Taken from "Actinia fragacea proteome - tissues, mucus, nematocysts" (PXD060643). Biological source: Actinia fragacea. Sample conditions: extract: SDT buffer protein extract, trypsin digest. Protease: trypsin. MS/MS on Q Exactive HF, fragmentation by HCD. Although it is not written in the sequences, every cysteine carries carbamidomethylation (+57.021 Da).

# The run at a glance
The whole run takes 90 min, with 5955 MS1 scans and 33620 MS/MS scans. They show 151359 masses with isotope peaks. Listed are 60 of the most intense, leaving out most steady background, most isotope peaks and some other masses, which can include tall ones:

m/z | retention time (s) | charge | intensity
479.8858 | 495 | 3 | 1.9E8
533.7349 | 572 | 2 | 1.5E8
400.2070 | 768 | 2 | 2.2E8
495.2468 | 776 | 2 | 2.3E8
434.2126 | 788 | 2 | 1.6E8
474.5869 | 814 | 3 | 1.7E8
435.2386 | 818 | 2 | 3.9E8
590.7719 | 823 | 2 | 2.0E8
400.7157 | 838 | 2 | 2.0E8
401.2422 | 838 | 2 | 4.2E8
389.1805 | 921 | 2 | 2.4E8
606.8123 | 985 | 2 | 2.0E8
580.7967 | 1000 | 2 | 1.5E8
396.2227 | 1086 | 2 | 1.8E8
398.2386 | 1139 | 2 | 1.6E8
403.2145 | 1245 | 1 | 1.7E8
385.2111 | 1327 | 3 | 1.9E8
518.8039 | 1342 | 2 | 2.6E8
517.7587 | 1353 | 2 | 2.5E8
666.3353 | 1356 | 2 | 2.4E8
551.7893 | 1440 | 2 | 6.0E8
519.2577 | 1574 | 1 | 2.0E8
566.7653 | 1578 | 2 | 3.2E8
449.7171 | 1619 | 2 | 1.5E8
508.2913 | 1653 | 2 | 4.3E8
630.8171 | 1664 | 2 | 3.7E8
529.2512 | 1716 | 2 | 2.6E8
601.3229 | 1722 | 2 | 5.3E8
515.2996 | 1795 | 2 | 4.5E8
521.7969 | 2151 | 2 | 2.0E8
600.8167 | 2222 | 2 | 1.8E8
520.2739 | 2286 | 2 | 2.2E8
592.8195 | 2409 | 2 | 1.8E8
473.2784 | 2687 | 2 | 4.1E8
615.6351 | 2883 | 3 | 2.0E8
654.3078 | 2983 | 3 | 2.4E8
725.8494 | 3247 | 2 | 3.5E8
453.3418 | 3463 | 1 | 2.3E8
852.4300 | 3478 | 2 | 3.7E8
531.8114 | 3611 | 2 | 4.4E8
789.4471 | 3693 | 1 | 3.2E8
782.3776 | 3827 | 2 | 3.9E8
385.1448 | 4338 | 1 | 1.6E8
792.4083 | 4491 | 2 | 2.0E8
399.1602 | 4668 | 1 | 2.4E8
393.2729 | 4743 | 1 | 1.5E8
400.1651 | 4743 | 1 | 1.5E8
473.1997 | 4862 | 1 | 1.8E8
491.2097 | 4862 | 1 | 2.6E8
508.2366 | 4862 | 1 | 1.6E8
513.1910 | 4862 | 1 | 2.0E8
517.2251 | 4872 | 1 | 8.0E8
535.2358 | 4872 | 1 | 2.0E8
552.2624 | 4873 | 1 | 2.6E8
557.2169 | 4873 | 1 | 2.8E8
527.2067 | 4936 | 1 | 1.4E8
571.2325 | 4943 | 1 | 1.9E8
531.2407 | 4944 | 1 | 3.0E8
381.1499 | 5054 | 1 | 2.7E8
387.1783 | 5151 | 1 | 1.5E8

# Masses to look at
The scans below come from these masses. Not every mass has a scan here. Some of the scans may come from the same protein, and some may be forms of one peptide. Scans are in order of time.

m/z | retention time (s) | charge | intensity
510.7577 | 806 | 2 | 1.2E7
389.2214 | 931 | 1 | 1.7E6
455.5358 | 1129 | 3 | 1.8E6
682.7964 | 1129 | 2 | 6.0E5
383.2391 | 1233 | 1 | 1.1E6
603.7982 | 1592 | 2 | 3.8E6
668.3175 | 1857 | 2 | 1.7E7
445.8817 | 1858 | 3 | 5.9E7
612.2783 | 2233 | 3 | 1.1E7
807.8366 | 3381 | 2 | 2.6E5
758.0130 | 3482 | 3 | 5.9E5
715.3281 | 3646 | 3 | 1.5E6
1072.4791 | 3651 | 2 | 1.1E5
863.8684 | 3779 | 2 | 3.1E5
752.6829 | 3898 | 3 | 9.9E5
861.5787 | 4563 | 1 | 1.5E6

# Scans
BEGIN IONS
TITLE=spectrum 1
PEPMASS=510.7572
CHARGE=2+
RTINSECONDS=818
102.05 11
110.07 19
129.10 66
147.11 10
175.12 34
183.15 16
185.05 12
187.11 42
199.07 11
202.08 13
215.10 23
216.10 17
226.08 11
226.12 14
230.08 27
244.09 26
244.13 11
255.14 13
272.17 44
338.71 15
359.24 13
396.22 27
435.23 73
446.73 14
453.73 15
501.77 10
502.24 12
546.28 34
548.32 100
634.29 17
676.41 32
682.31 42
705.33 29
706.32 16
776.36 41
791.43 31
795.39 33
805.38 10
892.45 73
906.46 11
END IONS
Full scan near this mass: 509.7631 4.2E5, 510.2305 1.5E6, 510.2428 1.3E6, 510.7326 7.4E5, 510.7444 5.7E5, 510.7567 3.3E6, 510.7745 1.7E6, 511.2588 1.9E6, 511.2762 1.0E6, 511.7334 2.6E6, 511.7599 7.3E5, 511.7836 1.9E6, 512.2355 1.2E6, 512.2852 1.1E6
Match: NDDKLYPR
Probability: 99%
Alternative assignments: -
From: Acidic mammalian chitinase-like (LOC116307680, A0A6P8J1N3, Actinia tenebrosa)
Annotated peaks:
m/z 548.32: y4
m/z 435.23: y3
m/z 272.17: y2
m/z 175.12: y1
m/z 676.41: y5
m/z 791.43: y6
m/z 396.22: y6^2+
m/z 230.08: b2
m/z 338.71: y5^2+
m/z 453.73: y7^2+
m/z 202.08: a2
m/z 255.14: y2-NH3
m/z 502.24: parent-NH3^2+
m/z 244.13: DK internal
m/z 906.46: y7

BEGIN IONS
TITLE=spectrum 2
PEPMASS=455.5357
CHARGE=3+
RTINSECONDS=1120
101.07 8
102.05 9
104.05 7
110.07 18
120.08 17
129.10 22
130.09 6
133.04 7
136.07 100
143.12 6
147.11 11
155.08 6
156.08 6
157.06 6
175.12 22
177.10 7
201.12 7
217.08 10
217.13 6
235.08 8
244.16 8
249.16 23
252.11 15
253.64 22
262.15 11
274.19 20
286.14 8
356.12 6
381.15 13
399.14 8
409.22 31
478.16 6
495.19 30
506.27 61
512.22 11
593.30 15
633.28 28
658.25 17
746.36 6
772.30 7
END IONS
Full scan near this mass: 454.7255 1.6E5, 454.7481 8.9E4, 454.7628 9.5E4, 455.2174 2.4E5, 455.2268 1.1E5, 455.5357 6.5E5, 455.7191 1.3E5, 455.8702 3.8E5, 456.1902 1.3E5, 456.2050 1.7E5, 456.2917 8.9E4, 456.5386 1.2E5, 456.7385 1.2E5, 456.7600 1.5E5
Match: NHENYNSPFSR
Probability: 99%
Alternative assignments: -
From: Acidic mammalian chitinase-like (LOC116307680, A0A6P8J1N3, Actinia tenebrosa)
Annotated peaks:
m/z 136.07: immonium Y
m/z 506.27: y4
m/z 409.22: y3
m/z 495.19: b4
m/z 175.12: y1
m/z 253.64: y4^2+
m/z 110.07: immonium H
m/z 658.25: b5
m/z 120.08: immonium F
m/z 252.11: b2
m/z 593.30: y5
m/z 381.15: b3
m/z 262.15: y2
m/z 102.05: immonium E
m/z 235.08: b2-NH3
m/z 772.30: b6
m/z 478.16: b4-NH3

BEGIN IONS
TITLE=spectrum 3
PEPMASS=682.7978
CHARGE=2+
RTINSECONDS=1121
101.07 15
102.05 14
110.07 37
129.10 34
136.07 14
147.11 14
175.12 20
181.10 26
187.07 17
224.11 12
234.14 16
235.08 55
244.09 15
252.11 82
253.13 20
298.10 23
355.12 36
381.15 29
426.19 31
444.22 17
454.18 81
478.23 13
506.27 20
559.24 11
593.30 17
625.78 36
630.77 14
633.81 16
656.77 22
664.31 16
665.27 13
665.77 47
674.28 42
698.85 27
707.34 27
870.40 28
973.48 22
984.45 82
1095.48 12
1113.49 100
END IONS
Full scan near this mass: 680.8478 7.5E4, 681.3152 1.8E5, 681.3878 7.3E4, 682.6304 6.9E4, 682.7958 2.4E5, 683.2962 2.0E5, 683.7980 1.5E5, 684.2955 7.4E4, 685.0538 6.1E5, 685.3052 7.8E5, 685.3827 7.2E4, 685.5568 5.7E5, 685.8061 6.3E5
Same neutral mass as scan 2, at another charge and at about the same time. Shared peaks include scan 2's b2, b3, y1, y4 and y5.
Match: NHENYNSPFSR
Probability: 99%
Alternative assignments: -
From: Acidic mammalian chitinase-like (LOC116307680, A0A6P8J1N3, Actinia tenebrosa)
Annotated peaks:
m/z 1113.49: y9
m/z 984.45: y8
m/z 252.11: b2
m/z 235.08: b2-NH3
m/z 674.28: parent-NH3^2+
m/z 110.07: immonium H
m/z 625.78: y10^2+
m/z 381.15: b3
m/z 870.40: y7
m/z 707.34: y6
m/z 175.12: y1
m/z 506.27: y4
m/z 593.30: y5
m/z 244.09: EN internal
m/z 102.05: immonium E
m/z 136.07: immonium Y
m/z 224.11: a2
m/z 1095.48: y9-H2O

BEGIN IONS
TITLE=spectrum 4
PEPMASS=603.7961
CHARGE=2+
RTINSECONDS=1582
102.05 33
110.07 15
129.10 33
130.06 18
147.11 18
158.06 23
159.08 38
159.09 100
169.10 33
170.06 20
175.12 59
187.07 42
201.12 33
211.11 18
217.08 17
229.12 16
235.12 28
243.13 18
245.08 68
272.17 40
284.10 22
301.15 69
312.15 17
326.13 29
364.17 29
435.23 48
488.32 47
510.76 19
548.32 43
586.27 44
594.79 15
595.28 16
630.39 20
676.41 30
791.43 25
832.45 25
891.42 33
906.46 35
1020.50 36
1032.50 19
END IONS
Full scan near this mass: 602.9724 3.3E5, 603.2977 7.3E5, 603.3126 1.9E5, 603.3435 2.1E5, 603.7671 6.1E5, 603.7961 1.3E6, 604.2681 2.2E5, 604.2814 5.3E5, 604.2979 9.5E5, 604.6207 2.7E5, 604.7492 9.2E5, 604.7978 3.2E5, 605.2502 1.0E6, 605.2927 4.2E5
Compared with scan 1, the neutral mass is about 186.08 Da heavier. Recurring here: scan 1's y1, y2, y3, y4, y5, y6 and y7.
Match: WNDDKLYPR
Probability: 99%
Alternative assignments: -
From: Acidic mammalian chitinase-like (LOC116307680, A0A6P8J1N3, Actinia tenebrosa)
Annotated peaks:
m/z 159.09: immonium W
m/z 175.12: y1
m/z 435.23: y3
m/z 548.32: y4
m/z 272.17: y2
m/z 1020.50: y8
m/z 906.46: y7
m/z 676.41: y5
m/z 791.43: y6
m/z 284.10: b2-NH3
m/z 510.76: y8^2+
m/z 595.28: parent-NH3^2+
m/z 594.79: parent-H2O^2+

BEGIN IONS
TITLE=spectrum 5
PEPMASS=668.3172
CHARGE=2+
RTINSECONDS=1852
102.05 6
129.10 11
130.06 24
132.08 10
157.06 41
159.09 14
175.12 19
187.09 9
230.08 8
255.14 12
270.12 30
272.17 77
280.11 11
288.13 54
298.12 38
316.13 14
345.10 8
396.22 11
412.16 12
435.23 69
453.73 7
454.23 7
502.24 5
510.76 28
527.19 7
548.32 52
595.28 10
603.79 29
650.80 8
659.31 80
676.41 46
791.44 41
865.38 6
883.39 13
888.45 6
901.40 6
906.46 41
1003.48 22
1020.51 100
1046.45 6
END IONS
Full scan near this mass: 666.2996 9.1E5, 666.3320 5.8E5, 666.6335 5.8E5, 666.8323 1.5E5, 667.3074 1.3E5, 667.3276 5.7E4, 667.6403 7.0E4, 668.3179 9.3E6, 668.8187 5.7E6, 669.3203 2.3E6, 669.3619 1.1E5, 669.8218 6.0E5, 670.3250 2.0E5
Compared with scan 4, this peptide measures about 129.04 Da heavier. Shared peaks include scan 4's y2, y3, y4, y5, y6, y7, y8 and y8^2+.
Match: EWNDDKLYPR
Probability: 99%
Alternative assignments: -
From: Acidic mammalian chitinase-like (LOC116307680, A0A6P8J1N3, Actinia tenebrosa)
Annotated peaks:
m/z 1020.51: y8
m/z 659.31: parent-H2O^2+
m/z 272.17: y2
m/z 435.23: y3
m/z 288.13: a2
m/z 548.32: y4
m/z 676.41: y5
m/z 906.46: y7
m/z 791.44: y6
m/z 298.12: b2-H2O
m/z 603.79: y9^2+
m/z 510.76: y8^2+
m/z 1003.48: y8-NH3
m/z 175.12: y1
m/z 316.13: b2
m/z 159.09: immonium W
m/z 883.39: b7-H2O
m/z 412.16: b3-H2O
m/z 255.14: y2-NH3
m/z 396.22: y6^2+
m/z 595.28: y9-NH3^2+
m/z 230.08: ND internal
m/z 345.10: NDD internal
m/z 453.73: y7^2+
m/z 527.19: b4-H2O
m/z 888.45: y7-H2O
m/z 102.05: a1
m/z 901.40: b7
m/z 1046.45: b8-H2O
m/z 502.24: y8-NH3^2+

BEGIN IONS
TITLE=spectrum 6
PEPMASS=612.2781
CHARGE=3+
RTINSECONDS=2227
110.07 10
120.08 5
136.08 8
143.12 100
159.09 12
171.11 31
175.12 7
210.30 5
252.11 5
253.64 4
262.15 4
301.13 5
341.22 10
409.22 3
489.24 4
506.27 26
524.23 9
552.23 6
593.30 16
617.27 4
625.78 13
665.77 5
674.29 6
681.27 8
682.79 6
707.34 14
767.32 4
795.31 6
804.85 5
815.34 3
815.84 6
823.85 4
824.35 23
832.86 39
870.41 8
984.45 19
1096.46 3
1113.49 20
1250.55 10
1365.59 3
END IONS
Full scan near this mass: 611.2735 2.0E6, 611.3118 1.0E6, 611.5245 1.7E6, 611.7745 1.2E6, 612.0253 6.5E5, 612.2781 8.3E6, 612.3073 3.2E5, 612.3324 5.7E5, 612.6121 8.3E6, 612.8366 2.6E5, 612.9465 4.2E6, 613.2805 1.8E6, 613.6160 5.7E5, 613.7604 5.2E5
Compared with scan 2, the neutral mass is about 470.23 Da heavier. Shared peaks include scan 2's y1, y2, y3, y4, y4^2+ and y5.
Match: AVGGWNHENYNSPFSR
Probability: 99%
Alternative assignments: -
From: Acidic mammalian chitinase-like (LOC116307680, A0A6P8J1N3, Actinia tenebrosa)
Annotated peaks:
m/z 143.12: a2
m/z 832.86: y14^2+
m/z 171.11: b2
m/z 506.27: y4
m/z 824.35: y14-NH3^2+
m/z 1113.49: y9
m/z 984.45: y8
m/z 593.30: y5
m/z 707.34: y6
m/z 625.78: y10^2+
m/z 159.09: immonium W
m/z 110.07: immonium H
m/z 1250.55: y10
m/z 136.08: immonium Y
m/z 870.41: y7
m/z 175.12: y1
m/z 682.79: y11^2+
m/z 674.29: y11-NH3^2+
m/z 301.13: WN internal
m/z 120.08: immonium F
m/z 252.11: NH internal
m/z 767.32: y12-NH3^2+
m/z 617.27: y10-NH3^2+
m/z 253.64: y4^2+
m/z 823.85: y14-H2O^2+
m/z 262.15: y2
m/z 489.24: y4-NH3
m/z 409.22: y3
m/z 1096.46: y9-NH3

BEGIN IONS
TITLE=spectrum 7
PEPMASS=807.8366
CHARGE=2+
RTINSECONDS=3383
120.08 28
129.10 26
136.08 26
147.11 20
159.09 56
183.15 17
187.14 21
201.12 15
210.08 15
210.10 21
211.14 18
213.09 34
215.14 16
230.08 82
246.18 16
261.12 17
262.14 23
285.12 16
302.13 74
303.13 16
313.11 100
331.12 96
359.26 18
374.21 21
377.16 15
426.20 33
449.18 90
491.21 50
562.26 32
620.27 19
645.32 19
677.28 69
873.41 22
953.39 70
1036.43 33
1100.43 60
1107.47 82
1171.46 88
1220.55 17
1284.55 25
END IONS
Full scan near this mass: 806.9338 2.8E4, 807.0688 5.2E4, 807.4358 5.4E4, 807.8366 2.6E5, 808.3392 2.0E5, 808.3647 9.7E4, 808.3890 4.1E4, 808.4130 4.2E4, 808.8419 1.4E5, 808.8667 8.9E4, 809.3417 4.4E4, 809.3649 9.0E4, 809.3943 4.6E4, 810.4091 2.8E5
Match: DNTLAM[Oxidation]FEWNDDK
Probability: 99%
Alternative assignments: -
From: Acidic mammalian chitinase-like (LOC116307680, A0A6P8J1N3, Actinia tenebrosa)
Annotated peaks:
m/z 313.11: b3-H2O
m/z 331.12: b3
m/z 1171.46: y9
m/z 1107.47: y9-CH4SO
m/z 230.08: b2
m/z 953.39: y7
m/z 677.28: y5
m/z 1100.43: y8
m/z 159.09: immonium W
m/z 491.21: y4
m/z 426.20: b4-H2O
m/z 1036.43: y8-CH4SO
m/z 120.08: immonium F
m/z 129.10: y1-H2O
m/z 1284.55: y10
m/z 262.14: y2
m/z 187.14: TL-CO internal
m/z 147.11: y1
m/z 1220.55: y10-CH4SO
m/z 215.14: TL internal
m/z 303.13: a3
m/z 377.16: y3

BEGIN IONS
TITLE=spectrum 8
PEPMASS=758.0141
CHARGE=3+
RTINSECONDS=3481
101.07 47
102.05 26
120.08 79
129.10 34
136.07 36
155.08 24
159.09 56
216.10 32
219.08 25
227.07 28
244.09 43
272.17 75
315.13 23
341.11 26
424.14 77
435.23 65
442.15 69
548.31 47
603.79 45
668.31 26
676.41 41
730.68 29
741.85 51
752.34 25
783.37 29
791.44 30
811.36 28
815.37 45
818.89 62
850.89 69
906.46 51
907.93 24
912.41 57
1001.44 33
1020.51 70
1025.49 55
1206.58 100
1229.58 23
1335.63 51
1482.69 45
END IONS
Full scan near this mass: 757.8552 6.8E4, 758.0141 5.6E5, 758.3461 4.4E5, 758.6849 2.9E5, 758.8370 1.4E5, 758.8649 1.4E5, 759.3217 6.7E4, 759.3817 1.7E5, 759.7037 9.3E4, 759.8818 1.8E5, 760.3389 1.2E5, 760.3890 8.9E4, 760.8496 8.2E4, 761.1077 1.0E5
Against scan 5, this peptide measures about 936.40 Da heavier. Shared peaks include scan 5's y2, y3, y4, y5, y6, y7, y8 and y9^2+.
Match: QDNTLAM[Oxidation]FEWNDDKLYPR
Probability: 99%
Alternative assignments: -
From: Acidic mammalian chitinase-like (LOC116307680, A0A6P8J1N3, Actinia tenebrosa)
Annotated peaks:
m/z 1206.58: y9
m/z 120.08: immonium F
m/z 272.17: y2
m/z 1020.51: y8
m/z 442.15: b4-NH3
m/z 850.89: y13^2+
m/z 435.23: y3
m/z 818.89: y13-CH4SO^2+
m/z 159.09: immonium W
m/z 1335.63: y10
m/z 741.85: y11^2+
m/z 906.46: y7
m/z 101.07: a1
m/z 548.31: y4
m/z 603.79: y9^2+
m/z 815.37: y12^2+
m/z 1482.69: y11
m/z 244.09: b2
m/z 676.41: y5
m/z 136.07: immonium Y
m/z 216.10: a2
m/z 791.44: y6
m/z 783.37: y12-CH4SO^2+
m/z 227.07: b2-NH3
m/z 102.05: immonium E
m/z 341.11: b3-NH3
m/z 668.31: y10^2+
m/z 752.34: parent-NH3^3+
m/z 219.08: AM[Oxidation] internal

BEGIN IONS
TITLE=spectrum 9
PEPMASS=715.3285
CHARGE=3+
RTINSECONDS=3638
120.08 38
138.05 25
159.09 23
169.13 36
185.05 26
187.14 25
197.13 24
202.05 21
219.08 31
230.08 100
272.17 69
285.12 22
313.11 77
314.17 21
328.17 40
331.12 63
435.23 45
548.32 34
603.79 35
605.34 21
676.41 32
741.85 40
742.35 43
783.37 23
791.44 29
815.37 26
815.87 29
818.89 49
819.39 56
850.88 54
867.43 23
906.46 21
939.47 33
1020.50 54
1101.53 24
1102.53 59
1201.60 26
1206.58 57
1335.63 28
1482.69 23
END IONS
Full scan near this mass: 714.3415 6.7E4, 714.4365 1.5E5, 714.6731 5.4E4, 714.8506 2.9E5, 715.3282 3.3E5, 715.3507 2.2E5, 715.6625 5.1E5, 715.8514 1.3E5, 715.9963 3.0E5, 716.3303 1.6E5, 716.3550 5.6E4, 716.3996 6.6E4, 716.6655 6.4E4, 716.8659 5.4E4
Compared with scan 8, the neutral mass is about 128.06 Da lighter. The peaks in common include scan 8's y8, y9, y9^2+, y10, y11, y11^2+, y12^2+ and y13^2+.
Match: DNTLAM[Oxidation]FEWNDDKLYPR
Probability: 99%
Alternative assignments: -
From: Acidic mammalian chitinase-like (LOC116307680, A0A6P8J1N3, Actinia tenebrosa)
Annotated peaks:
m/z 230.08: b2
m/z 313.11: b3-H2O
m/z 272.17: y2
m/z 331.12: b3
m/z 1206.58: y9
m/z 819.39: y13-CH4SO^2+ isotope
m/z 1020.50: y8
m/z 850.88: y13^2+
m/z 818.89: y13-CH4SO^2+
m/z 435.23: y3
m/z 742.35: y11^2+ isotope
m/z 741.85: y11^2+
m/z 120.08: immonium F
m/z 603.79: y9^2+
m/z 548.32: y4
m/z 676.41: y5
m/z 219.08: AM[Oxidation] internal
m/z 791.44: y6
m/z 815.87: y12^2+ isotope
m/z 1335.63: y10
m/z 815.37: y12^2+
m/z 1482.69: y11
m/z 159.09: immonium W
m/z 783.37: y12-CH4SO^2+
m/z 906.46: y7

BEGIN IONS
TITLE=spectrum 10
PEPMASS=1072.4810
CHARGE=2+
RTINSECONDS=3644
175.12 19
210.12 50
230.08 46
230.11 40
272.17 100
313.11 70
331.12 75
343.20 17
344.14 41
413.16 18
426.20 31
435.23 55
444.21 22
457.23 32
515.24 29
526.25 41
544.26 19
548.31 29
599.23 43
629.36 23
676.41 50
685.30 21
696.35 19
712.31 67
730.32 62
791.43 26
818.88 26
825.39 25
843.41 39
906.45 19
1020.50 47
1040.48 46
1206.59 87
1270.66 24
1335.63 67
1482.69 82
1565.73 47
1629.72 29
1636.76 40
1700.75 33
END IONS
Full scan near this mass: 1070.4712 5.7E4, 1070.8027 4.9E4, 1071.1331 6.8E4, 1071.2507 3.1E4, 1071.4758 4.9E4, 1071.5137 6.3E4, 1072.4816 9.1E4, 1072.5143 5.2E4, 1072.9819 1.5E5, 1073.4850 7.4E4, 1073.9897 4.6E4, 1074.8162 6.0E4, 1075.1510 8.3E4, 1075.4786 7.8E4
The same neutral mass as scan 9, in a different charge state and at about the same time. Recurring here: that scan's y4, y5, y6, y7, y8, y9, y10 and y11.
Match: DNTLAM[Oxidation]FEWNDDKLYPR
Probability: 90%
Alternative assignments: -
From: Acidic mammalian chitinase-like (LOC116307680, A0A6P8J1N3, Actinia tenebrosa)
Annotated peaks:
m/z 272.17: y2
m/z 1206.59: y9
m/z 1482.69: y11
m/z 331.12: b3
m/z 313.11: b3-H2O
m/z 1335.63: y10
m/z 435.23: y3
m/z 676.41: y5
m/z 1565.73: y12-CH4SO
m/z 1020.50: y8
m/z 1040.48: parent-CH4SO^2+
m/z 230.08: b2
m/z 1636.76: y13-CH4SO
m/z 1700.75: y13
m/z 426.20: b4-H2O
m/z 515.24: b5
m/z 548.31: y4
m/z 1629.72: y12
m/z 791.43: y6
m/z 444.21: b4
m/z 175.12: y1
m/z 906.45: y7

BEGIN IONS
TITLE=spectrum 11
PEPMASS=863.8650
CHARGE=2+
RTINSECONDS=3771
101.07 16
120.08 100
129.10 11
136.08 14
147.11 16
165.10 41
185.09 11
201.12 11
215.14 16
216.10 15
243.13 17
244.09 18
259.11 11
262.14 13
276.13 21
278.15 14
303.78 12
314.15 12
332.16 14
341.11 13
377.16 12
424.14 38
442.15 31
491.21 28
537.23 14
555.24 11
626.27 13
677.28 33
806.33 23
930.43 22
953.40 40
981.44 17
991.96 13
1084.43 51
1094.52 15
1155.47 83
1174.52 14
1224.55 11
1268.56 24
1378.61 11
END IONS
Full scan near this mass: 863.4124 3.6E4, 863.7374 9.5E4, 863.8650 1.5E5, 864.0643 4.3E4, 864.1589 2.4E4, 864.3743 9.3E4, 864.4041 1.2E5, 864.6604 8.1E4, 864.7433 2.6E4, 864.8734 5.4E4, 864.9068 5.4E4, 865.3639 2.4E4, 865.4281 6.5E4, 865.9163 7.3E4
Compared with scan 7, this peptide measures about 112.06 Da heavier. Recurring here: that scan's y1, y2, y3, y4, y5 and y7.
Match: QDNTLAMFEWNDDK
Probability: 99%
Alternative assignments: -
From: Acidic mammalian chitinase-like (LOC116307680, A0A6P8J1N3, Actinia tenebrosa)
Annotated peaks:
m/z 120.08: immonium F
m/z 1155.47: y9
m/z 1084.43: y8
m/z 953.40: y7
m/z 677.28: y5
m/z 442.15: b4-NH3
m/z 491.21: y4
m/z 1268.56: y10
m/z 806.33: y6
m/z 244.09: b2
m/z 101.07: a1
m/z 215.14: TL internal
m/z 147.11: y1
m/z 216.10: a2
m/z 262.14: y2
m/z 341.11: b3-NH3
m/z 626.27: b6-NH3
m/z 377.16: y3
m/z 129.10: y1-H2O
m/z 555.24: b5-NH3

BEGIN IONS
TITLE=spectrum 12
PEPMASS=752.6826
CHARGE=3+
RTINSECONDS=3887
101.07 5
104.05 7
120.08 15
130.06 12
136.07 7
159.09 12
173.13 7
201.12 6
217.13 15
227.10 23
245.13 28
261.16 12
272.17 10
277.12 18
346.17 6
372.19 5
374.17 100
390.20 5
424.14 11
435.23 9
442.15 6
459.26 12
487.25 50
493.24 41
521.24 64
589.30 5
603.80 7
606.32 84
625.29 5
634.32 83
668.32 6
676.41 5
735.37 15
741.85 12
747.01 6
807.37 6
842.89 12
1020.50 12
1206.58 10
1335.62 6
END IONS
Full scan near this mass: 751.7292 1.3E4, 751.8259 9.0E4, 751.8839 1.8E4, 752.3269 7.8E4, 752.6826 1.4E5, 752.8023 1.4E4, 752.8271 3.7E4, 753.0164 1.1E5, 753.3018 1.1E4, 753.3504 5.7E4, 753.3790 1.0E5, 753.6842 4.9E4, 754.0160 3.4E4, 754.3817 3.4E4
Relative to scan 8, the neutral mass is about 15.99 Da lighter. The peaks in common include that scan's y3, y5, y8, y9, y9^2+, y10, y10^2+ and y11^2+. Shifted by that mass, divided by the ion's charge: that scan's y12^2+ to 807.37, y13^2+ to 842.89.
Match: QDNTLAMFEWNDDKLYPR
Probability: 99%
Alternative assignments: -
From: Acidic mammalian chitinase-like (LOC116307680, A0A6P8J1N3, Actinia tenebrosa)
Annotated peaks:
m/z 120.08: immonium F
m/z 1020.50: y8
m/z 741.85: y11^2+
m/z 842.89: y13^2+
m/z 159.09: immonium W
m/z 272.17: y2
m/z 1206.58: y9
m/z 435.23: y3
m/z 603.80: y9^2+
m/z 104.05: immonium M
m/z 136.07: immonium Y
m/z 747.01: parent-NH3^3+
m/z 807.37: y12^2+
m/z 1335.62: y10
m/z 442.15: b4-NH3
m/z 668.32: y10^2+
m/z 625.29: b6-H2O
m/z 676.41: y5
m/z 101.07: a1

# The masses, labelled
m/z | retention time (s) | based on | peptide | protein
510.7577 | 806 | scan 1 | NDDKLYPR | Acidic mammalian chitinase-like (A0A6P8J1N3)
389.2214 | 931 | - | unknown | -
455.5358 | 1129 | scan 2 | NHENYNSPFSR | Acidic mammalian chitinase-like (A0A6P8J1N3)
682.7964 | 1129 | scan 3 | NHENYNSPFSR | Acidic mammalian chitinase-like (A0A6P8J1N3)
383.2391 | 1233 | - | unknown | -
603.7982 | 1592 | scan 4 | WNDDKLYPR | Acidic mammalian chitinase-like (A0A6P8J1N3)
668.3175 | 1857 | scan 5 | EWNDDKLYPR | Acidic mammalian chitinase-like (A0A6P8J1N3)
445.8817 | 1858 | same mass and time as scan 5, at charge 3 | EWNDDKLYPR | Acidic mammalian chitinase-like (A0A6P8J1N3)
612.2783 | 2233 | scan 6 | AVGGWNHENYNSPFSR | Acidic mammalian chitinase-like (A0A6P8J1N3)
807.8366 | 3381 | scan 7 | DNTLAM[Oxidation]FEWNDDK | Acidic mammalian chitinase-like (A0A6P8J1N3)
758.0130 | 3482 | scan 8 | QDNTLAM[Oxidation]FEWNDDKLYPR | Acidic mammalian chitinase-like (A0A6P8J1N3)
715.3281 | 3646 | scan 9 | DNTLAM[Oxidation]FEWNDDKLYPR | Acidic mammalian chitinase-like (A0A6P8J1N3)
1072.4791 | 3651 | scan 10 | DNTLAM[Oxidation]FEWNDDKLYPR | Acidic mammalian chitinase-like (A0A6P8J1N3)
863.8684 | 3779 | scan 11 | QDNTLAMFEWNDDK | Acidic mammalian chitinase-like (A0A6P8J1N3)
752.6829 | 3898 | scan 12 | QDNTLAMFEWNDDKLYPR | Acidic mammalian chitinase-like (A0A6P8J1N3)
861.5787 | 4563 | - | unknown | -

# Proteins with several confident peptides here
- Scans 1, 2, 3, 4, 5, 6, 7, 8, 9, 10, 11 and 12: 9 peptides of Acidic mammalian chitinase-like (LOC116307680, A0A6P8J1N3, Actinia tenebrosa). These scans cover residues 60-77 and 93-108 of its 453 residues.